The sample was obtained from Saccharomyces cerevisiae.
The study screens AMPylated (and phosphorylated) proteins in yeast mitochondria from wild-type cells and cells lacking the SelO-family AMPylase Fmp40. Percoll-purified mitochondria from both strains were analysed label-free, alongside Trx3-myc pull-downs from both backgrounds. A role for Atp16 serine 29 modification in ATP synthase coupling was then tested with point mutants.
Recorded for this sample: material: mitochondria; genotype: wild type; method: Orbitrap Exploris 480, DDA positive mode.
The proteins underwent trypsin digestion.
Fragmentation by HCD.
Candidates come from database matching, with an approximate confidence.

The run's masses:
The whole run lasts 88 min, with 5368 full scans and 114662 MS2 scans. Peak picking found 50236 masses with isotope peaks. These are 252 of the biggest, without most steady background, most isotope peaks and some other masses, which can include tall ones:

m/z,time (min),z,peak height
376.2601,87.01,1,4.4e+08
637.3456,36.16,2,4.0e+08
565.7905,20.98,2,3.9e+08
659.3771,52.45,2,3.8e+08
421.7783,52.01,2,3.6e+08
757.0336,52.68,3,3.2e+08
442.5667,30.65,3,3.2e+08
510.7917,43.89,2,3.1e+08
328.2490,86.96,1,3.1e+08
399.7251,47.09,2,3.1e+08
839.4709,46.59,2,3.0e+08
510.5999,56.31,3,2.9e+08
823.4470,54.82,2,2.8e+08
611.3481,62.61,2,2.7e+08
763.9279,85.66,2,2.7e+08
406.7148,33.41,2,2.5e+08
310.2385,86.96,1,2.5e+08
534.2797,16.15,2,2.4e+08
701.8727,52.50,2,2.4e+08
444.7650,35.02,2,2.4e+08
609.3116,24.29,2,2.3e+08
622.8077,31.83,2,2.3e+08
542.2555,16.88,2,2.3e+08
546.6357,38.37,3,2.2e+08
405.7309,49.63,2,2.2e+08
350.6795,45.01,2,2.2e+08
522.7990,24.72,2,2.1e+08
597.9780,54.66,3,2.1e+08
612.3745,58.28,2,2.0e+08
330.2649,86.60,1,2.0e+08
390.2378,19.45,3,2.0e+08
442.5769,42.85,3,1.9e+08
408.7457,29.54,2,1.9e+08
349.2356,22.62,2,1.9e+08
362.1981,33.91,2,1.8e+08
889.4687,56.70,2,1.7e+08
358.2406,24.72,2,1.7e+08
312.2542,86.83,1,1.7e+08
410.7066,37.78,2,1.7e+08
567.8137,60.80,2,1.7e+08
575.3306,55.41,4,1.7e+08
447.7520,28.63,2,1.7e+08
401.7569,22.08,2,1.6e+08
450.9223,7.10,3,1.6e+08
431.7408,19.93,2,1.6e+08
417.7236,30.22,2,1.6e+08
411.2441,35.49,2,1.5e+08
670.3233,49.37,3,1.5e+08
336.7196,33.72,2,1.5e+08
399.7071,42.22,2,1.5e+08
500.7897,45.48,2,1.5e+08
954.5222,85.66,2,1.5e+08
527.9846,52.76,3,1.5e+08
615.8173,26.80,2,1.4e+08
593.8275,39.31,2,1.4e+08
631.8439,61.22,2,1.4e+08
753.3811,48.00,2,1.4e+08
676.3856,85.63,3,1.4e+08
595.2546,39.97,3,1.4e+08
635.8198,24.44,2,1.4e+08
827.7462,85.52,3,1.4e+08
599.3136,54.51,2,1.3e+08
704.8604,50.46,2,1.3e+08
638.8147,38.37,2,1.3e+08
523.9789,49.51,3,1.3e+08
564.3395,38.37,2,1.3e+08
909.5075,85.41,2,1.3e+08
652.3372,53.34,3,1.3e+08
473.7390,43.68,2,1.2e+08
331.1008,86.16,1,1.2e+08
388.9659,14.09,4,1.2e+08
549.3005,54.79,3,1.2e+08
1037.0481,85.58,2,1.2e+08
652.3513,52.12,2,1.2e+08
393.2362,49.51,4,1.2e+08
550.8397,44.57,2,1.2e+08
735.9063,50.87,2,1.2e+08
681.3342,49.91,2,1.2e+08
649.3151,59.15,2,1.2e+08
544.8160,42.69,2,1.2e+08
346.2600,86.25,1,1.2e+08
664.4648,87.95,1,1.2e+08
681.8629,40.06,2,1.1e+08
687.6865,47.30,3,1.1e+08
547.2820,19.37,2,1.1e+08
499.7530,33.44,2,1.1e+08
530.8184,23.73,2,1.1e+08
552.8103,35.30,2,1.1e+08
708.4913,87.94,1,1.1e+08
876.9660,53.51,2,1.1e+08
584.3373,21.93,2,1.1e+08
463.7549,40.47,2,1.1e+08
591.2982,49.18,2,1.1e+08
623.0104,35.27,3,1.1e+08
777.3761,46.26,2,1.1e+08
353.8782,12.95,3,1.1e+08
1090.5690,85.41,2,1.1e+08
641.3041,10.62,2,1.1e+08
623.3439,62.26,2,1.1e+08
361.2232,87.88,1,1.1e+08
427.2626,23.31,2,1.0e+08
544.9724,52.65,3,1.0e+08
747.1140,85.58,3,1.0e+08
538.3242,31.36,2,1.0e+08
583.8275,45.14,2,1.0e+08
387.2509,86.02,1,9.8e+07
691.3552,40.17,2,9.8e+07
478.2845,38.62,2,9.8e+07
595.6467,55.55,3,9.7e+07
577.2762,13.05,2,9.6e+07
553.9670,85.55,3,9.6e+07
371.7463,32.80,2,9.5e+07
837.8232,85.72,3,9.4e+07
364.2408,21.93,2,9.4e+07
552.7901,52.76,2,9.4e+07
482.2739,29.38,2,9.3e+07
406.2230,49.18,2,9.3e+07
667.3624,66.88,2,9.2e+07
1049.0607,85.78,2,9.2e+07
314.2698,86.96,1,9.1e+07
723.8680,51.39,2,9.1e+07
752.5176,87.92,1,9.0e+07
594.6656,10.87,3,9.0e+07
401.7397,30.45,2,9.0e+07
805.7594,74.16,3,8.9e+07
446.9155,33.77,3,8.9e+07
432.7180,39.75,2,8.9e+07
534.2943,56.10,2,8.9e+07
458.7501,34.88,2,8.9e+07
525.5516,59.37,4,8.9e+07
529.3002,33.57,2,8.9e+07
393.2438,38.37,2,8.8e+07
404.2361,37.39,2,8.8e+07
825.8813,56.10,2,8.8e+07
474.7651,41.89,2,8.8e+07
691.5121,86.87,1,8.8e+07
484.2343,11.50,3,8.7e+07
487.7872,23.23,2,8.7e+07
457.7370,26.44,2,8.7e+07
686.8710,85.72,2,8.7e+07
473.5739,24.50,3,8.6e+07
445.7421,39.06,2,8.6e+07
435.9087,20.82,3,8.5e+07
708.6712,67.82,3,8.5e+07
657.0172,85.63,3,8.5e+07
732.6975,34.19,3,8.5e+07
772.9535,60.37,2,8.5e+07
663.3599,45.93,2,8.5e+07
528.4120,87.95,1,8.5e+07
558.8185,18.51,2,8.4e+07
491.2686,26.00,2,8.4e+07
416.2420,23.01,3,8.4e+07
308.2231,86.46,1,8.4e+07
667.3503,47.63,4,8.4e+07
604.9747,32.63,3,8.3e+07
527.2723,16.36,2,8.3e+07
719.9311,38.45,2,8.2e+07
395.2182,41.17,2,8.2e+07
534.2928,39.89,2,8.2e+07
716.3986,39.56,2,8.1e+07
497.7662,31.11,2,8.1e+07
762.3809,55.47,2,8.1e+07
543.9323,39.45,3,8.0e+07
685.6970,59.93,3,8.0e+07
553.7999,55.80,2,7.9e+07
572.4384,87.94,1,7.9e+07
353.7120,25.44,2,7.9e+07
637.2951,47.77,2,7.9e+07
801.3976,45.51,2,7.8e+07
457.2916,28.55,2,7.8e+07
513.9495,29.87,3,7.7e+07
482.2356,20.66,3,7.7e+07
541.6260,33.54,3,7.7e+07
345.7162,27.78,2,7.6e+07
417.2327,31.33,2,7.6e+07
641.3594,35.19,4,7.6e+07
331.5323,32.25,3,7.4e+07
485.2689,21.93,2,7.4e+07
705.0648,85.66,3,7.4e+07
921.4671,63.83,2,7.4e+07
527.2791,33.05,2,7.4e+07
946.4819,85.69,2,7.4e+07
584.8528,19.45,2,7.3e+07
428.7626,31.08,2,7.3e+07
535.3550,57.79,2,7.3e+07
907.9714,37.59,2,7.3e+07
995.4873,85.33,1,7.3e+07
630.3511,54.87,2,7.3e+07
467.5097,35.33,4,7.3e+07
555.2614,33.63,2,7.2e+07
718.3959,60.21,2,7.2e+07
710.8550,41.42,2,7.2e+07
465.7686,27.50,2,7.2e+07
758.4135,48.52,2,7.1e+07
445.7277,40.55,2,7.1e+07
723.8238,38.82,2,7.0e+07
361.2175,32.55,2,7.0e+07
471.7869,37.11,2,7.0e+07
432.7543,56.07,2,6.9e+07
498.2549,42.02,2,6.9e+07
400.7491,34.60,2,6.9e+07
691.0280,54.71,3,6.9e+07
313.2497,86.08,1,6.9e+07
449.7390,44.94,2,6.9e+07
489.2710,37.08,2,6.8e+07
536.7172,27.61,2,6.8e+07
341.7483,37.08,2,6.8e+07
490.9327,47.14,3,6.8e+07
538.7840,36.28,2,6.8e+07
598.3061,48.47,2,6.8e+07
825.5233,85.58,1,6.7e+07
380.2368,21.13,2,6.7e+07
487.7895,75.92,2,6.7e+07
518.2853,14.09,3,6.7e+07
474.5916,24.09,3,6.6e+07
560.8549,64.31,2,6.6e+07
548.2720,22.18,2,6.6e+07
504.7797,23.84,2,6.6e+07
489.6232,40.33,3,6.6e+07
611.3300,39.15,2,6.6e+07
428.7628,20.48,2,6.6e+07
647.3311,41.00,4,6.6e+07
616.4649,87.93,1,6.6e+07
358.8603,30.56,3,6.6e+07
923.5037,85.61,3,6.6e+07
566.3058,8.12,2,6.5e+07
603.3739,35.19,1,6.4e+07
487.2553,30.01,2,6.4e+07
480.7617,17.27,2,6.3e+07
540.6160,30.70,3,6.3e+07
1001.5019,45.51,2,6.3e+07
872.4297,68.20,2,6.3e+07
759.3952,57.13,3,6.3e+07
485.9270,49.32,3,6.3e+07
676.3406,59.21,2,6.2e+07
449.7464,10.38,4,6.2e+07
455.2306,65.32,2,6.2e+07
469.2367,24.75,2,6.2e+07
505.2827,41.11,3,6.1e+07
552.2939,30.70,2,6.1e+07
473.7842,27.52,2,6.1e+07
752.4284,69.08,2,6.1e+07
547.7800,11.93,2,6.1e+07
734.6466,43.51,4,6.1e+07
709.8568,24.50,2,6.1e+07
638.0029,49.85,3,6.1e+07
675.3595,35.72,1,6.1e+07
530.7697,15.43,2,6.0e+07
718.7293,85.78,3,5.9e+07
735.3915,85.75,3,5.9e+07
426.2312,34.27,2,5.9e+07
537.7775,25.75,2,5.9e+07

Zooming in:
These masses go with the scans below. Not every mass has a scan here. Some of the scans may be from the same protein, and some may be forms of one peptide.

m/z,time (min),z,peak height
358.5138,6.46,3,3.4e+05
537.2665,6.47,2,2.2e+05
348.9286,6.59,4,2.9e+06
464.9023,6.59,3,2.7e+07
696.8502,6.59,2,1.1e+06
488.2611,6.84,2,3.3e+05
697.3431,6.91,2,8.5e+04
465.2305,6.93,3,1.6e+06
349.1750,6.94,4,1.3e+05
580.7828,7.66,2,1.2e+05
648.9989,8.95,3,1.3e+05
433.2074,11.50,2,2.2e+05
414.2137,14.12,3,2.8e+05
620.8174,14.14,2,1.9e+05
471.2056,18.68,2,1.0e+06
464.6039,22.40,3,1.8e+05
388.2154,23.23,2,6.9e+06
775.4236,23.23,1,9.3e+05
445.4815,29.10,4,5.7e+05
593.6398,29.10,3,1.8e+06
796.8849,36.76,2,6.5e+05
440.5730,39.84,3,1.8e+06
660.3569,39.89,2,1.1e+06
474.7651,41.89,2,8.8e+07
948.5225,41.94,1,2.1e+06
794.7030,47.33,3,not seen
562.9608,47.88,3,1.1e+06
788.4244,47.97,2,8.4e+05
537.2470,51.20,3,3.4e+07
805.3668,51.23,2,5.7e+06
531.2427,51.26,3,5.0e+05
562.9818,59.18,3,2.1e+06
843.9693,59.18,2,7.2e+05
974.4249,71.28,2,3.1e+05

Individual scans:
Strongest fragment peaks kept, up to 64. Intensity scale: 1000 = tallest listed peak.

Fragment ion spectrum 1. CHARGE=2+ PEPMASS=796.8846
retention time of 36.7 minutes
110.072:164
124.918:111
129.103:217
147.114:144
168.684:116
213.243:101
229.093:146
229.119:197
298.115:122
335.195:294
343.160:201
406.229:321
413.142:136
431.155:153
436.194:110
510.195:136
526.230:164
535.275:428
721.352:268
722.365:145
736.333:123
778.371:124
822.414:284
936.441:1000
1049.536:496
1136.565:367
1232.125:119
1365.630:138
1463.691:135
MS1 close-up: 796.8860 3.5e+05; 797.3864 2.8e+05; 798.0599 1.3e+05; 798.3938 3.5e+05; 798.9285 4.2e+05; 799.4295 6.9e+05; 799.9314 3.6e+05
Best hit: IDNNSINTWEASTK
P(correct): 99%
Source protein: a variant or close relative of Uncharacterized protein YMR130W (YMR130W, Q04223)
Peaks accounted for: 936.441 y(8) | 1049.536 y(9) | 535.275 y(5) | 1136.565 y(10) | 406.229 y(4) | 335.195 y(3) | 822.414 y(7) | 721.352 y(6) | 129.103 y(1)-H2O | 343.160 b(3) | 229.119 b(2) | 526.230 b(5)-H2O | 431.155 int(DNNS) | 229.093 int(NN) | 147.114 y(1)

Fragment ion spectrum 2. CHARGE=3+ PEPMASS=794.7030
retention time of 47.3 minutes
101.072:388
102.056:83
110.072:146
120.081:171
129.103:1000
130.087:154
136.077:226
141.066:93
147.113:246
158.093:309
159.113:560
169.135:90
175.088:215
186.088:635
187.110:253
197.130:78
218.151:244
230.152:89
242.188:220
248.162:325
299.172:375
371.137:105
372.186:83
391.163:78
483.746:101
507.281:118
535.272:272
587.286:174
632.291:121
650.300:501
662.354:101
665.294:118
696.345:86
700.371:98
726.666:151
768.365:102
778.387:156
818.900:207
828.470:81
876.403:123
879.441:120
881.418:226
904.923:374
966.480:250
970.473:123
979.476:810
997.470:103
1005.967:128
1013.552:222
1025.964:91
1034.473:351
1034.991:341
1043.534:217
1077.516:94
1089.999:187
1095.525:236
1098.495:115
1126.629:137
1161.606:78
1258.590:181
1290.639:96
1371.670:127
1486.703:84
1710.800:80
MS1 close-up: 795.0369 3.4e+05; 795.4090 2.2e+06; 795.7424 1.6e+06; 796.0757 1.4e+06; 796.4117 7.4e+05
Best hit: SVQGW(ox)GDTAQEFGREELEEAK
P(correct): 40%
Source protein: Mitochondrial outer membrane protein OM45 (OM45, P16547), if the peptide is right
Peaks accounted for: 129.103 y(1)-H2O | 159.113 a(2) | 101.072 imm Q | 904.923 y(16)++ | 1034.473 y(18)++ | 187.110 b(2) | 147.113 y(1) | 218.151 y(2) | 818.900 y(14)++ | 1089.999 y(19)-NH3++ | 120.081 imm F | 130.087 y(1)-NH3 | 1005.967 y(17)++ | 876.403 y(15)++ | 1098.495 y(19)++ | 768.365 y(13)++ | 1025.964 y(18)-NH3++ | 372.186 b(4) | 102.056 imm E

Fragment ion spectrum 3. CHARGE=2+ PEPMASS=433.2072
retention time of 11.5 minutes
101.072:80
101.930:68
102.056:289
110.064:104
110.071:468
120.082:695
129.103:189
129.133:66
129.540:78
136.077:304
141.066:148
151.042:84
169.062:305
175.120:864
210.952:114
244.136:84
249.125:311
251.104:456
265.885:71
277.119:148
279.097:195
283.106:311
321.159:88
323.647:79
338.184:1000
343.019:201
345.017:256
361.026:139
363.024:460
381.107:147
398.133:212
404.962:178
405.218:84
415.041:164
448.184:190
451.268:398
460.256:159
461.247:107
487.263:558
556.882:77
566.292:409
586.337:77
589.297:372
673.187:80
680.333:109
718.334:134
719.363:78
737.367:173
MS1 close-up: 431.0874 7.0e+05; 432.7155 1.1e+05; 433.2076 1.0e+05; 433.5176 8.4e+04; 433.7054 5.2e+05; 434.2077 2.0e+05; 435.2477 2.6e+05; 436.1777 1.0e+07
Best hit: FEEAVDR
P(correct): 99%
Source protein: Mitochondrial outer membrane protein OM45 (OM45, P16547)
Peaks accounted for: 175.120 y(1) | 120.082 imm F | 589.297 y(5) | 249.125 a(2) | 102.056 imm E | 460.256 y(4) | 277.119 b(2) | 718.334 y(6)

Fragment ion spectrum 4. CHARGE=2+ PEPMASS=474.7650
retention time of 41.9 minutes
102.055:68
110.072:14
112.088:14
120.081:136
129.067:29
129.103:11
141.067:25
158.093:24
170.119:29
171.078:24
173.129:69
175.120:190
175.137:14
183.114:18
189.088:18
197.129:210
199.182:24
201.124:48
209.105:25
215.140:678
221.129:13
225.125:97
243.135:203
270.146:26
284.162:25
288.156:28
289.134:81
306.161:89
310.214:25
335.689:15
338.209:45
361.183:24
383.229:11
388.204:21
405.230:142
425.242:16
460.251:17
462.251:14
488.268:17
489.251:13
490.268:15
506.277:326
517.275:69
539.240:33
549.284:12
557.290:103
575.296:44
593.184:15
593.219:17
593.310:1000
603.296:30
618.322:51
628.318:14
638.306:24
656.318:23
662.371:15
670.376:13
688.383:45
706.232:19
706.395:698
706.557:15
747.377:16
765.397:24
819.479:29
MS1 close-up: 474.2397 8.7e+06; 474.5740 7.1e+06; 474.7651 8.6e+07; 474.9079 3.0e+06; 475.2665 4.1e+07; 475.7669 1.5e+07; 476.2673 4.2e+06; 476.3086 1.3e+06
Best hit: ELLSTVMR
P(correct): 99%
Source protein: Mitochondrial outer membrane protein OM45 (OM45, P16547)
Peaks accounted for: 593.310 y(5) | 706.395 y(6) | 215.140 a(2) | 506.277 y(4) | 243.135 b(2) | 175.120 y(1) | 405.230 y(3) | 225.125 b(2)-H2O | 306.161 y(2) | 289.134 y(2)-NH3 | 173.129 int(LS-CO) | 102.055 a(1) | 201.124 int(LS) | 338.209 b(3)-H2O | 688.383 y(6)-H2O | 575.296 y(5)-H2O | 819.479 y(7) | 288.156 y(5)-H2O++ | 158.093 y(1)-NH3 | 171.078 int(ST-H2O) | 388.204 y(3)-NH3 | 183.114 int(LS-H2O) | 189.088 int(ST) | 488.268 y(4)-H2O | 425.242 b(4)-H2O | 112.088 imm R-NH3 | 489.251 y(4)-NH3

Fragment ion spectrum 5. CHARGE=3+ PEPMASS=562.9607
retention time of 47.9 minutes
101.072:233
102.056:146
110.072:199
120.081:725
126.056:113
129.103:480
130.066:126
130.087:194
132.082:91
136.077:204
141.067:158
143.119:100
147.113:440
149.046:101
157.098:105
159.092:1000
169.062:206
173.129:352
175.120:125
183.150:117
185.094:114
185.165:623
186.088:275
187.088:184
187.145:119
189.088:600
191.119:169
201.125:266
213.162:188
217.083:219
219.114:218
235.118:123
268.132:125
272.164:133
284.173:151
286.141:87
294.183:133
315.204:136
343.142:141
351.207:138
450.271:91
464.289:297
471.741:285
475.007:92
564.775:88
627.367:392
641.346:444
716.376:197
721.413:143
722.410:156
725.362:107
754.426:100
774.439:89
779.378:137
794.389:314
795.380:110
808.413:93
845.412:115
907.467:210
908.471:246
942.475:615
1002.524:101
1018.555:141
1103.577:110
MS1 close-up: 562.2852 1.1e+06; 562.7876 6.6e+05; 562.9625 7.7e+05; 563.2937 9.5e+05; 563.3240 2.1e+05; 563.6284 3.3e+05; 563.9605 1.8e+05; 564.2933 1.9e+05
Best hit: ANPSTLTNNFPHVFK
P(correct): 99%
Source protein: Uncharacterized protein YMR130W (YMR130W, Q04223)
Peaks accounted for: 120.081 imm F | 129.103 y(1)-H2O | 147.113 y(1) | 627.367 y(5) | 186.088 b(2) | 169.062 b(2)-NH3 | 110.072 imm H | 130.087 y(1)-NH3 | 294.183 y(2) | 268.132 int(PST-H2O) | 1103.577 y(9) | 1002.524 y(8) | 808.413 y(14)++ | 774.439 y(6) | 286.141 int(PST)

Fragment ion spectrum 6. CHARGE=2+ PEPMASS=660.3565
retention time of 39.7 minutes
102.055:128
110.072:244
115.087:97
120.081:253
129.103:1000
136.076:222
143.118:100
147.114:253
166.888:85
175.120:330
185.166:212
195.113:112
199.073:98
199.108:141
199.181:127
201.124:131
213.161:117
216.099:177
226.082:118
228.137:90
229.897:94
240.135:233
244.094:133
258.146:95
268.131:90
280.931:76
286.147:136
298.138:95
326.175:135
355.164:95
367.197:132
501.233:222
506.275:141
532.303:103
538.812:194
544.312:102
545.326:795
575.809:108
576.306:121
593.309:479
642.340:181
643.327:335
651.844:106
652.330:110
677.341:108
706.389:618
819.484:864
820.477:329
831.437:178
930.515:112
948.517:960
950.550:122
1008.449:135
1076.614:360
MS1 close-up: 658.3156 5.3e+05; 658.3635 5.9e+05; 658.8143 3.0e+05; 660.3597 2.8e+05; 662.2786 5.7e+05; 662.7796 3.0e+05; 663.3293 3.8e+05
Compared with scan 4, this peptide measures about 371.18 Da heavier. Shared peaks include that scan's y(1), y(4), y(5), y(6) and y(7).
Best hit: NEKELLSTVMR
P(correct): 99%
Source protein: Mitochondrial outer membrane protein OM45 (OM45, P16547)
Peaks accounted for: 948.517 y(8) | 819.484 y(7) | 706.389 y(6) | 593.309 y(5) | 1076.614 y(9) | 175.120 y(1) | 240.135 int(EK-H2O) | 501.233 b(4) | 538.812 y(9)++ | 216.099 a(2) | 506.275 y(4) | 244.094 b(2) | 201.124 int(LS) | 102.055 imm E | 226.082 b(2)-H2O | 930.515 y(8)-H2O | 651.844 prec-NH3++ | 355.164 b(3)-NH3 | 258.146 int(EK)

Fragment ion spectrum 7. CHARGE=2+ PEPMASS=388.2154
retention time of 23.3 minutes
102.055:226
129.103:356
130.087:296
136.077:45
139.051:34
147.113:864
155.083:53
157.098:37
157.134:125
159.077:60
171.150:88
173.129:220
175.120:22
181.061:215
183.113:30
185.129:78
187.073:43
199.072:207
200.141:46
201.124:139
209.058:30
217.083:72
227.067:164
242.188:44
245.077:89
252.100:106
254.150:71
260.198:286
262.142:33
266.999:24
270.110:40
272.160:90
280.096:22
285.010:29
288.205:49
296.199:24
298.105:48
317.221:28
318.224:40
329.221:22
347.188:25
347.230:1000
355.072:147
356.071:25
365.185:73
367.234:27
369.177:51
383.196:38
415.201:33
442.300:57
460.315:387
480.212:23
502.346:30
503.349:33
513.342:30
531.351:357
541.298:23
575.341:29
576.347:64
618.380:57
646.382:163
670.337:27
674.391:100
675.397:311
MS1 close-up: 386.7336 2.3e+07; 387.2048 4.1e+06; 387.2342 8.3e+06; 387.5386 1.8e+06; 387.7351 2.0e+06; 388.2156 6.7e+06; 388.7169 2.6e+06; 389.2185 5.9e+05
Best hit: EDALSLK
P(correct): 99%
Source protein: Mitochondrial outer membrane protein OM45 (OM45, P16547)
Peaks accounted for: 347.230 y(3) | 147.113 y(1) | 460.315 y(4) | 531.351 y(5) | 129.103 y(1)-H2O | 130.087 y(1)-NH3 | 260.198 y(2) | 102.055 a(1) | 173.129 int(LS-CO) | 227.067 b(2)-H2O | 646.382 y(6) | 201.124 int(LS) | 157.134 int(AL-CO) | 272.160 int(ALS) | 245.077 b(2) | 185.129 int(AL) | 217.083 a(2) | 254.150 int(ALS-H2O) | 159.077 int(DA-CO) | 442.300 y(4)-H2O | 298.105 b(3)-H2O | 242.188 y(2)-H2O | 187.073 int(DA) | 513.342 y(5)-H2O | 183.113 int(LS-H2O) | 329.221 y(3)-H2O

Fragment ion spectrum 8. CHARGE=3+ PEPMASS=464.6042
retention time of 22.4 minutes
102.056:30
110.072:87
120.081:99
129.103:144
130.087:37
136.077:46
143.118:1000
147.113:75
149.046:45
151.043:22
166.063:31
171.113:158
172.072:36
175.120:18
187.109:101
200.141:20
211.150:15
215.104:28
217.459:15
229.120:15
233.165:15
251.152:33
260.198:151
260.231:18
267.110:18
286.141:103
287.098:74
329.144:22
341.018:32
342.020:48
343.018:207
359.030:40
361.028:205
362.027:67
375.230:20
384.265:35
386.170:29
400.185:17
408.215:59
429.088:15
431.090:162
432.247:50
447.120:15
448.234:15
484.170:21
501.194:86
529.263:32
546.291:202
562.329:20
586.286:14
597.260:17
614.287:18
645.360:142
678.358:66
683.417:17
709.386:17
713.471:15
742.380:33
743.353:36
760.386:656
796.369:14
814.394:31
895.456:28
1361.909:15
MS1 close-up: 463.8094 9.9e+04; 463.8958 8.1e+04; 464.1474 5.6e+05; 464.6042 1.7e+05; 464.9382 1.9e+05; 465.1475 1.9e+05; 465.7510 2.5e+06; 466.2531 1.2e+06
Best hit: KAIAIGEFDTAKK
P(correct): 90%
Source protein: Mitochondrial outer membrane protein OM45 (OM45, P16547)
Peaks accounted for: 129.103 y(1)-H2O | 120.081 imm F | 147.113 y(1) | 130.087 y(1)-NH3 | 384.265 b(4) | 102.056 imm E | 895.456 y(8) | 200.141 b(2) | 562.329 y(5) | 683.417 b(7) | 709.386 y(6) | 448.234 y(8)++

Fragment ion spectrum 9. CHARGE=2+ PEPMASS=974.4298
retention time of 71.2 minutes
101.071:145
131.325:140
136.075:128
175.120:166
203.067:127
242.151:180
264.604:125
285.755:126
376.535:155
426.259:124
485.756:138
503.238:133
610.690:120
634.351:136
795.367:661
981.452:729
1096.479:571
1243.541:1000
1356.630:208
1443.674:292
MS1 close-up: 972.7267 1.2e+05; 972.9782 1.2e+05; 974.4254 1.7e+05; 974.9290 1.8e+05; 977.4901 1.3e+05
Best hit: DSSSQSIFN(deam)WGFSEAER
P(correct): 99%
Source protein: Mitochondrial outer membrane protein OM45 (OM45, P16547)
Peaks accounted for: 1243.541 y(10) | 981.452 y(8) | 795.367 y(7) | 1096.479 y(9) | 1443.674 y(12) | 1356.630 y(11) | 175.120 y(1) | 101.071 imm Q | 203.067 b(2)

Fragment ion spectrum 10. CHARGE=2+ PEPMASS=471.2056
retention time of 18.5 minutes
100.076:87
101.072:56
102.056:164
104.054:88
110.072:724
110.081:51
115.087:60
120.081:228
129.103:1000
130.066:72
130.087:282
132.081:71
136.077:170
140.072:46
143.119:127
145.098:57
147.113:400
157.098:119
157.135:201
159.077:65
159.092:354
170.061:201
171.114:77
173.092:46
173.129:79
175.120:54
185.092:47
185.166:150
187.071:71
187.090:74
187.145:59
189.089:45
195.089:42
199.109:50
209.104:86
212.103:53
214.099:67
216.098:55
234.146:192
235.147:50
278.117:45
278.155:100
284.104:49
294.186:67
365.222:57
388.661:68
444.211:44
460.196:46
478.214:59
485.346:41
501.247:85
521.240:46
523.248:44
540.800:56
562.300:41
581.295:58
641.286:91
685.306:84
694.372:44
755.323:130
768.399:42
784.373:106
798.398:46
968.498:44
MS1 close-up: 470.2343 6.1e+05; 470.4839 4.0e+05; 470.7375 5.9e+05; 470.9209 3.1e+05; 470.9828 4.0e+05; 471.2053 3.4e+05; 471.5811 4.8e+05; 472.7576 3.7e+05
Best hit: WNYEN(deam)SK
P(correct): 98%
Source protein: Mitochondrial outer membrane protein OM45 (OM45, P16547)
Peaks accounted for: 129.103 y(1)-H2O | 147.113 y(1) | 159.092 imm W | 130.087 y(1)-NH3 | 234.146 y(2) | 136.077 imm Y | 102.056 imm E | 755.323 y(6) | 641.286 y(5) | 478.214 y(4) | 284.104 b(2)-NH3

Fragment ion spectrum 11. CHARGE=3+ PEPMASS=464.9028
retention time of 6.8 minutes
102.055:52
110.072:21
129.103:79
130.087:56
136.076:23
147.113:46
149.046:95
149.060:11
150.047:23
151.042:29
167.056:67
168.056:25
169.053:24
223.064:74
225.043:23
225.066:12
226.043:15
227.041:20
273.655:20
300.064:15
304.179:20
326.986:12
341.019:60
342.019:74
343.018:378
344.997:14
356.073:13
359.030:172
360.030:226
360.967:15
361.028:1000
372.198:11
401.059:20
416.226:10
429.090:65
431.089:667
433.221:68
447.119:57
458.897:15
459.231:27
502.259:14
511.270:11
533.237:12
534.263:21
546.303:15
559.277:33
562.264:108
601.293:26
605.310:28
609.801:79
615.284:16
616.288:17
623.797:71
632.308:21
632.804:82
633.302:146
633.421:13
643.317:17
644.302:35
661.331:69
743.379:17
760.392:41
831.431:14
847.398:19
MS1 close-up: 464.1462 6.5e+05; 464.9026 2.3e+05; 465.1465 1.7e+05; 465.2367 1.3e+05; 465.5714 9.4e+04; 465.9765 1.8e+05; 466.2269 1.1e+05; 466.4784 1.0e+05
Best hit: RFEEAVDRNEK
P(correct): 99%
Source protein: Mitochondrial outer membrane protein OM45 (OM45, P16547)
Peaks accounted for: 633.302 b(5) | 562.264 b(4) | 129.103 y(1)-H2O | 609.801 y(10)-H2O++ | 623.797 b(10)++ | 661.331 y(5) | 433.221 b(3) | 130.087 y(1)-NH3 | 102.055 imm E | 147.113 y(1) | 760.392 y(6) | 644.302 y(5)-NH3 | 559.277 b(9)++ | 605.310 a(5) | 459.231 prec-NH3+++ | 304.179 b(2) | 273.655 y(4)++ | 847.398 b(7) | 643.317 y(5)-H2O | 743.379 y(6)-NH3 | 458.897 prec-H2O+++ | 546.303 y(4) | 502.259 b(8)++ | 831.431 y(7) | 416.226 y(7)++

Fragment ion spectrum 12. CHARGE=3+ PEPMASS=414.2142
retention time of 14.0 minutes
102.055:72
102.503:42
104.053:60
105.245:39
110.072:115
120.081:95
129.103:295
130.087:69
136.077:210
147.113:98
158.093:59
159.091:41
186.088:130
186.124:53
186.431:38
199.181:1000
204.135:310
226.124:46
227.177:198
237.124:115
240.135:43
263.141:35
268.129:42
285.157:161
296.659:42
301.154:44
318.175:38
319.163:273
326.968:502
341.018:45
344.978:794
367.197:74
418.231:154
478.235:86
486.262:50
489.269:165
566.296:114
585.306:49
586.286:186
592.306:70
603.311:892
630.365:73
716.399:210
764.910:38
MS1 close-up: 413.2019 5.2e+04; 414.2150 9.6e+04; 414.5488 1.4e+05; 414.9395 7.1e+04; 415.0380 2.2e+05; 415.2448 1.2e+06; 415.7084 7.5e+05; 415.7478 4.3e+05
Best hit: LKEDYPQYGK
P(correct): 90%
Source protein: Uncharacterized protein YMR130W (YMR130W, Q04223)
Peaks accounted for: 204.135 y(2) | 129.103 y(1)-H2O | 136.077 imm Y | 147.113 y(1) | 478.235 y(4)-NH3 | 367.197 y(3) | 102.055 imm E | 592.306 y(5) | 130.087 y(1)-NH3 | 186.124 y(2)-H2O | 486.262 b(4) | 296.659 y(5)++

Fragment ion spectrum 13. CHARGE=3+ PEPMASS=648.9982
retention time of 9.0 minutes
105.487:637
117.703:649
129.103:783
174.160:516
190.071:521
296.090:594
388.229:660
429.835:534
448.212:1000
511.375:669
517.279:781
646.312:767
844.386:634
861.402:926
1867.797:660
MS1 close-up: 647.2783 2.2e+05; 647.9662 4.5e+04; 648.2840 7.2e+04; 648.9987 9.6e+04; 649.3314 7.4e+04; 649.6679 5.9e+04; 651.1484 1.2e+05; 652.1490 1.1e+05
Best hit: RLLKNN(deam)TGDANTEEAAAR
P(correct): 45%
Competing matches: RLLKN(deam)NTGDANTEEAAAR 40%
Source protein: Mitochondrial outer membrane protein OM45 (OM45, P16547)
Peaks accounted for (best match): 861.402 y(8) | 517.279 y(5) | 646.312 y(6) | 511.375 b(4) | 388.229 y(4) | 844.386 y(8)-NH3

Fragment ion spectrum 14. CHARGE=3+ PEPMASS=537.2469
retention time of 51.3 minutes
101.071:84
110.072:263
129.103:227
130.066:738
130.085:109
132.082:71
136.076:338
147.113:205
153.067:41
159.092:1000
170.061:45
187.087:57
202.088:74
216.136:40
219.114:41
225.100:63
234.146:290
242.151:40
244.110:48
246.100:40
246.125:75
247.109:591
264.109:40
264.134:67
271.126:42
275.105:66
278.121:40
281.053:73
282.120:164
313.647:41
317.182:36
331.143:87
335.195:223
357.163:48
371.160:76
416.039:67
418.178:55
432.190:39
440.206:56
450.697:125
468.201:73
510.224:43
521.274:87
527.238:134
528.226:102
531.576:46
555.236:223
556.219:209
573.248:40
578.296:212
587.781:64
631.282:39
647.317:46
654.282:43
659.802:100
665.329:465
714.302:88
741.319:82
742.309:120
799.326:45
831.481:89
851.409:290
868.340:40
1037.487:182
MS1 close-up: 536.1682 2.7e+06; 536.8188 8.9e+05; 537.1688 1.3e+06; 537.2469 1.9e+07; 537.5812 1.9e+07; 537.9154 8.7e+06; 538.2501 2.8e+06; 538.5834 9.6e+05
Best hit: QYGSHWWSGWTSK
P(correct): 99%
Source protein: Mitochondrial outer membrane protein OM45 (OM45, P16547)
Peaks accounted for: 159.092 y(3)-H2O++ | 665.329 y(6) | 136.076 imm Y | 234.146 y(2) | 851.409 y(7) | 110.072 imm H | 129.103 y(1)-H2O | 335.195 y(3) | 555.236 b(5)-H2O | 578.296 y(5) | 556.219 b(5)-NH3 | 147.113 y(1) | 1037.487 y(8) | 282.120 int(GSH) | 130.085 y(1)-NH3 | 659.802 y(11)++ | 331.143 b(3)-H2O | 521.274 y(4) | 101.071 a(1) | 371.160 b(6)-H2O++ | 468.201 int(GSHW) | 264.134 a(2) | 275.105 b(2)-NH3 | 587.781 y(9)++ | 225.100 int(SH) | 440.206 y(11)+++ | 418.178 b(4)-H2O | 244.110 int(GW) | 647.317 y(6)-H2O | 531.576 prec-NH3+++ | 510.224 int(HWW) | 278.121 b(5)-H2O++ | 573.248 b(5) | 216.136 y(2)-H2O | 264.109 int(GSH-H2O) | 432.190 int(SGWT) | 317.182 y(3)-H2O

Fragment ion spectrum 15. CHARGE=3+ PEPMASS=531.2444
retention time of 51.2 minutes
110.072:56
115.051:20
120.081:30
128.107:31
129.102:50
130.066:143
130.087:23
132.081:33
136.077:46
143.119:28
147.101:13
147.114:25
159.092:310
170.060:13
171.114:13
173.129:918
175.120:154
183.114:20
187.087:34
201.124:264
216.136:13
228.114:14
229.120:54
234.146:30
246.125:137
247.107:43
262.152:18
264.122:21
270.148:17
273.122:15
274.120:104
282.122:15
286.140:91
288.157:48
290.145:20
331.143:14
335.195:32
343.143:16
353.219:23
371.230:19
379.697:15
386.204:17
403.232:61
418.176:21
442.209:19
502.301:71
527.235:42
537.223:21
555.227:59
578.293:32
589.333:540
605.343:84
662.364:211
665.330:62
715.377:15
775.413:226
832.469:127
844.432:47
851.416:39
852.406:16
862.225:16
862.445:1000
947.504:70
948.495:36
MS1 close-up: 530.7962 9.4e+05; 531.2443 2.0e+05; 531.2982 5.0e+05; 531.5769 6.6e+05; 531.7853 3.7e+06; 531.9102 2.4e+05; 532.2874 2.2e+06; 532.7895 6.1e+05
Relative to scan 14, the neutral mass is about 18.01 Da lighter. Recurring here: scan 14's y(1), y(2), y(3), y(5), y(6) and y(7). Moved by the same mass: scan 14's b(5) to 555.227.
Best hit: QYGS(-h2o)HWWSGWTSK
P(correct): 65%
Source protein: Mitochondrial outer membrane protein OM45 (OM45, P16547), if the peptide is right
Peaks accounted for: 159.092 imm W | 274.120 b(2)-H2O | 665.330 y(6) | 555.227 b(5) | 110.072 imm H | 129.102 y(1)-H2O | 136.077 imm Y | 527.235 a(5) | 851.416 y(7) | 335.195 y(3) | 578.293 y(5) | 234.146 y(2) | 147.114 y(1) | 130.087 y(1)-NH3 | 537.223 b(5)-H2O | 418.176 b(4) | 331.143 b(3)-H2O | 216.136 y(2)-H2O

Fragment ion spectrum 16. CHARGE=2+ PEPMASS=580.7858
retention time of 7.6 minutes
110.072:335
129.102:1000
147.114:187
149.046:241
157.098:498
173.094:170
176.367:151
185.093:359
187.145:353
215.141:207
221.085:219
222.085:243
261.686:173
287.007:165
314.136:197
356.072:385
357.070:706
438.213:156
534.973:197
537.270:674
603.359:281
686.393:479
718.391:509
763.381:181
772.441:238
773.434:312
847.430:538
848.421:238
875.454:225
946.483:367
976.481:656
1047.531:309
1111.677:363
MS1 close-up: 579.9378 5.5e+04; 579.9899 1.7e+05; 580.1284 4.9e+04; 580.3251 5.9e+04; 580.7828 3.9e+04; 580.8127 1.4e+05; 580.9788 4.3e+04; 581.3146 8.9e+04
Best hit: SPEEDAQTRK
P(correct): 99%
Source protein: Mitochondrial outer membrane protein OM45 (OM45, P16547)
Peaks accounted for: 129.102 y(1)-H2O | 537.270 y(9)++ | 976.481 y(8) | 847.430 y(7) | 718.391 y(6) | 157.098 a(2) | 185.093 b(2) | 603.359 y(5) | 314.136 b(3) | 147.114 y(1)

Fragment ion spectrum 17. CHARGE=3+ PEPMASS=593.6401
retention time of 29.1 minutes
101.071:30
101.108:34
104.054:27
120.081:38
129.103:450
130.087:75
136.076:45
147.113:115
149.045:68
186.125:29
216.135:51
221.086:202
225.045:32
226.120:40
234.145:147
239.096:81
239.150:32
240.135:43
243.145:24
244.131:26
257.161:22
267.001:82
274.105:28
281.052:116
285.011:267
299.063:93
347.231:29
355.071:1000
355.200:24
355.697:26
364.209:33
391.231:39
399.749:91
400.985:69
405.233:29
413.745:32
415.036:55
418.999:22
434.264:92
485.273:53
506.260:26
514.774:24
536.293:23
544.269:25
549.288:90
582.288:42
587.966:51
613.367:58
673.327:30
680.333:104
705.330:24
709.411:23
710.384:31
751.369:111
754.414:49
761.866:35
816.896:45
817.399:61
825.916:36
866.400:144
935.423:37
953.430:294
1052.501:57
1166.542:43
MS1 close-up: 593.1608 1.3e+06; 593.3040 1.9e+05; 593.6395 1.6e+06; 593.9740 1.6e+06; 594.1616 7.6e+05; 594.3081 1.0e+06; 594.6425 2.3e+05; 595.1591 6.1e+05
Best hit: KQLDKNVSDAMDSLSK
P(correct): 99%
Source protein: Mitochondrial outer membrane protein OM45 (OM45, P16547)
Peaks accounted for: 129.103 y(1)-H2O | 953.430 y(9) | 234.145 y(2) | 866.400 y(8) | 147.113 y(1) | 751.369 y(7) | 680.333 y(6) | 434.264 y(4) | 549.288 y(5) | 130.087 y(1)-NH3 | 817.399 y(15)-NH3++ | 613.367 b(5) | 1052.501 y(10) | 485.273 b(4) | 587.966 prec-NH3+++ | 216.135 y(2)-H2O | 816.896 b(15)++ | 1166.542 y(11) | 240.135 b(2)-NH3 | 120.081 b(2)-H2O++ | 935.423 y(9)-H2O | 825.916 y(15)++ | 761.866 y(14)++ | 101.108 a(1) | 364.209 b(6)++ | 239.150 b(2)-H2O | 413.745 b(7)++ | 710.384 b(6)-NH3 | 101.071 imm Q | 673.327 b(12)++ | 405.233 b(7)-NH3++ | 347.231 y(3) | 274.105 int(SDA) | 104.054 imm M | 244.131 int(DK) | 355.697 b(6)-NH3++ | 506.260 b(9)-NH3++ | 243.145 int(KN) | 355.200 b(6)-H2O++ | 514.774 b(9)++ | 705.330 y(13)++ | 709.411 b(6)-H2O | 257.161 b(2)

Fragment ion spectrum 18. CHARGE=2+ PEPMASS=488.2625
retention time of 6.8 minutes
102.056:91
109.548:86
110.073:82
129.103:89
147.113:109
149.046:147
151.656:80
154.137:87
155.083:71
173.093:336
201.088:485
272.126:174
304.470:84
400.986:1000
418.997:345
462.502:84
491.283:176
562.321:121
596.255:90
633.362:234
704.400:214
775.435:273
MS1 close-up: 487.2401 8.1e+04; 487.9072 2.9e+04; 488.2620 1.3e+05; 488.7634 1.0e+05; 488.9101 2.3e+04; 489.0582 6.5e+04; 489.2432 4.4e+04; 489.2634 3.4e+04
Best hit: AEAAAASSGLK
P(correct): 99%
Source protein: ATP synthase subunit delta, mitochondrial (ATP16, Q12165)
Peaks accounted for: 201.088 b(2) | 173.093 a(2) | 775.435 y(9) | 633.362 y(7) | 704.400 y(8) | 491.283 y(5) | 272.126 b(3) | 562.321 y(6) | 147.113 y(1) | 102.056 imm E | 129.103 y(1)-H2O

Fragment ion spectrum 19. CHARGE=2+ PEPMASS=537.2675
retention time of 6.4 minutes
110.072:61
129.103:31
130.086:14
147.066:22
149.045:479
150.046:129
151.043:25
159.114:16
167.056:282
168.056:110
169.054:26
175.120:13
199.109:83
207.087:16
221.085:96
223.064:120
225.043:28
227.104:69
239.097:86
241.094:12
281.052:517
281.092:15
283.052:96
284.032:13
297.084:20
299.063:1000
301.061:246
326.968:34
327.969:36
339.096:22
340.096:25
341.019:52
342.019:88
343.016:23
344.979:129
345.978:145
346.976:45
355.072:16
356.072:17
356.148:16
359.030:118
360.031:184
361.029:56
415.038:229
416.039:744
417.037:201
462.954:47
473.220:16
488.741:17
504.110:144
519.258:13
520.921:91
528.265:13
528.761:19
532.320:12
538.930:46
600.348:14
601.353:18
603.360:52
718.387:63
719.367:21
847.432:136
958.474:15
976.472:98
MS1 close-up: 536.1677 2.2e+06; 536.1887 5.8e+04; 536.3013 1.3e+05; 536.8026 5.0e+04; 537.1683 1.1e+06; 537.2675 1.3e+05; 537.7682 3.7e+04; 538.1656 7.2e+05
Compared with scan 16, this peptide measures about 87.04 Da lighter. Recurring here: scan 16's y(5), y(6), y(7) and y(8). Shifted by that mass: that scan's b(3) to 227.104 (b(2) here).
Best hit: PEEDAQTRK
P(correct): 85%
Source protein: Mitochondrial outer membrane protein OM45 (OM45, P16547)
Peaks accounted for: 847.432 y(7) | 976.472 y(8) | 199.109 a(2) | 227.104 b(2) | 718.387 y(6) | 603.360 y(5) | 129.103 y(1)-H2O | 528.761 prec-NH3++ | 488.741 y(8)++ | 356.148 b(3) | 958.474 y(8)-H2O | 130.086 y(1)-NH3 | 528.265 prec-H2O++ | 532.320 y(4)

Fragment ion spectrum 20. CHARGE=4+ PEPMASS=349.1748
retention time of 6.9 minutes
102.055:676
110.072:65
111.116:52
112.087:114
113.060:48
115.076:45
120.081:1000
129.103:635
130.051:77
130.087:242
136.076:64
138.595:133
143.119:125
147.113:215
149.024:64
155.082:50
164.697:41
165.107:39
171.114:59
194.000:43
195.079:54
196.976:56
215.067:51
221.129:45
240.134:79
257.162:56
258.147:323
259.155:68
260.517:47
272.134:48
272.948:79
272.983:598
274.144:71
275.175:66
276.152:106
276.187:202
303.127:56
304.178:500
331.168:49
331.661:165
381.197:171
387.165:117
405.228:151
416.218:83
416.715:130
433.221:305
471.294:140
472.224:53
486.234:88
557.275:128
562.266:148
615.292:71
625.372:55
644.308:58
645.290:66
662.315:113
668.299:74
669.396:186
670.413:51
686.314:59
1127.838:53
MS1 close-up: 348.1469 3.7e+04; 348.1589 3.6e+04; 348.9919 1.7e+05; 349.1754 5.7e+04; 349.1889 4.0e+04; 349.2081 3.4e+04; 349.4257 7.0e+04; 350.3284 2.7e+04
Relative to scan 11, the neutral mass is about 0.98 Da heavier. The peaks in common include scan 11's b(2), b(3), b(4) and y(1). Shifted by that mass, divided by the ion's charge: that scan's y(4)++ to 274.144, y(5) to 662.315, y(7)++ to 416.715.
Best hit: RFEEAVDRN(deam)EK
P(correct): 98%
Source protein: Mitochondrial outer membrane protein OM45 (OM45, P16547)
Peaks accounted for: 120.081 imm F | 102.055 imm E | 129.103 y(1)-H2O | 304.178 b(2) | 258.147 y(2)-H2O | 433.221 b(3) | 130.087 y(1)-NH3 | 147.113 y(1) | 276.187 a(2) | 381.197 y(6)++ | 331.661 y(5)++ | 405.228 a(3) | 562.266 b(4) | 416.715 y(7)++ | 143.119 int(AV-CO) | 387.165 int(DRN(deam)) | 112.087 imm R-NH3 | 662.315 y(5) | 276.152 y(2) | 486.234 int(VDRN(deam)) | 615.292 b(5)-H2O | 274.144 y(4)++ | 645.290 y(5)-NH3 | 171.114 int(AV) | 644.308 y(5)-H2O | 472.224 y(8)-H2O++ | 272.134 int(DR)

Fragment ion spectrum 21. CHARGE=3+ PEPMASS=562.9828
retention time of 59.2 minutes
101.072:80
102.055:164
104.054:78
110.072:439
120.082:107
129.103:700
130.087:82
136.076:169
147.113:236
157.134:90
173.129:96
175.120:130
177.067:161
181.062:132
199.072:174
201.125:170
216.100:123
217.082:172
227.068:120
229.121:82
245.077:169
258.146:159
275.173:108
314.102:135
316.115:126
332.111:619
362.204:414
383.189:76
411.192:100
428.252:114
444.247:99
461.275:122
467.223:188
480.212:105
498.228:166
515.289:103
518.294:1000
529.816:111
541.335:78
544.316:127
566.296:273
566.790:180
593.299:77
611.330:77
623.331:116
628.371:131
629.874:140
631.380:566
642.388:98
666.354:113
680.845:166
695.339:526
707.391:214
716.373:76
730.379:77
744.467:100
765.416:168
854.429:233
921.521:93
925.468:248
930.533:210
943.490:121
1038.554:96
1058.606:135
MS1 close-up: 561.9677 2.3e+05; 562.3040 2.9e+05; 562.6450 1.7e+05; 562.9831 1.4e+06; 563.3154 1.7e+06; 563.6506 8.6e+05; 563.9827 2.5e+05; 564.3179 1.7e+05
Best hit: EDALSLKDALLGVSQK
P(correct): 99%
Source protein: Mitochondrial outer membrane protein OM45 (OM45, P16547)
Peaks accounted for: 518.294 y(5) | 129.103 y(1)-H2O | 631.380 y(6) | 362.204 y(3) | 925.468 b(9)-H2O | 147.113 y(1) | 854.429 b(8)-H2O | 930.533 y(9) | 217.082 a(2) | 201.125 int(LS) | 245.077 b(2) | 498.228 b(5)-H2O | 102.055 a(1) | 258.146 y(2)-NH3 | 629.874 y(12)++ | 316.115 b(3) | 216.100 int(SQ) | 461.275 y(4) | 227.068 b(2)-H2O | 428.252 int(LKDA) | 529.816 y(10)++ | 275.173 y(2) | 744.467 y(7) | 411.192 b(4)-H2O | 444.247 y(4)-NH3 | 1038.554 b(10)-H2O | 173.129 int(LS-CO) | 130.087 y(1)-NH3 | 101.072 imm Q

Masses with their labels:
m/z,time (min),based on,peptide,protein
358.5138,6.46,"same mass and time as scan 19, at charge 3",PEEDAQTRK,OM45
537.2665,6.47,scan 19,PEEDAQTRK,OM45
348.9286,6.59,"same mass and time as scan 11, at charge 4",RFEEAVDRNEK,OM45
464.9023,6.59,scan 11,RFEEAVDRNEK,OM45
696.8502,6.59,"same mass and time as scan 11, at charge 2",RFEEAVDRNEK,OM45
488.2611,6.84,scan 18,AEAAAASSGLK,ATP16
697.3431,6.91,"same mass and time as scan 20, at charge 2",RFEEAVDRN(deam)EK,OM45
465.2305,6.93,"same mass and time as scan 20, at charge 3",RFEEAVDRN(deam)EK,OM45
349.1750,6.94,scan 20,RFEEAVDRN(deam)EK,OM45
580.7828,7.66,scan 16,SPEEDAQTRK,OM45
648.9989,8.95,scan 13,RLLKNN(deam)TGDANTEEAAAR (uncertain),OM45
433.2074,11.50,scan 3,FEEAVDR,OM45
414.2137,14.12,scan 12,LKEDYPQYGK,YMR130W
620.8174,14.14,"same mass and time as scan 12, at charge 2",LKEDYPQYGK,YMR130W
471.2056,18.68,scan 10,WNYEN(deam)SK,OM45
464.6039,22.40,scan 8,KAIAIGEFDTAKK,OM45
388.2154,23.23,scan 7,EDALSLK,OM45
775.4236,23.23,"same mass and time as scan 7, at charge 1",EDALSLK,OM45
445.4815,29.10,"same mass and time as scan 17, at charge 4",KQLDKNVSDAMDSLSK,OM45
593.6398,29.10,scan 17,KQLDKNVSDAMDSLSK,OM45
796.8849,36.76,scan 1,IDNNSINTWEASTK,a variant or close relative of YMR130W
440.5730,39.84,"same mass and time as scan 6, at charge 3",NEKELLSTVMR,OM45
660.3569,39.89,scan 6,NEKELLSTVMR,OM45
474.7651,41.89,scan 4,ELLSTVMR,OM45
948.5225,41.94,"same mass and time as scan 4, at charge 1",ELLSTVMR,OM45
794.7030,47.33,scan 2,SVQGW(ox)GDTAQEFGREELEEAK (only a guess),"OM45, if the peptide is right"
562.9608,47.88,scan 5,ANPSTLTNNFPHVFK,YMR130W
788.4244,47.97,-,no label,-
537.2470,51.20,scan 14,QYGSHWWSGWTSK,OM45
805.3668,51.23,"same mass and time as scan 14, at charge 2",QYGSHWWSGWTSK,OM45
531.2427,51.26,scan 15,QYGS(-h2o)HWWSGWTSK (uncertain),"OM45, if the peptide is right"
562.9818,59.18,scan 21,EDALSLKDALLGVSQK,OM45
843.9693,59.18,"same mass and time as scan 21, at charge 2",EDALSLKDALLGVSQK,OM45
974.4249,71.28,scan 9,DSSSQSIFN(deam)WGFSEAER,OM45

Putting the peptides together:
- Scans 1, 5 and 12: 3 peptides of Uncharacterized protein YMR130W (YMR130W, Q04223) or of its close relatives.
- Scans 3, 4, 6, 7, 8, 9, 10, 11, 13, 14, 16, 17, 19, 20 and 21: 14 peptides of Mitochondrial outer membrane protein OM45 (OM45, P16547). These scans cover residues 65-80, 94-103, 111-127, 129-160, 201-218, 305-327 and 334-346 of its 393 residues. Scans 2 and 15 may belong here too.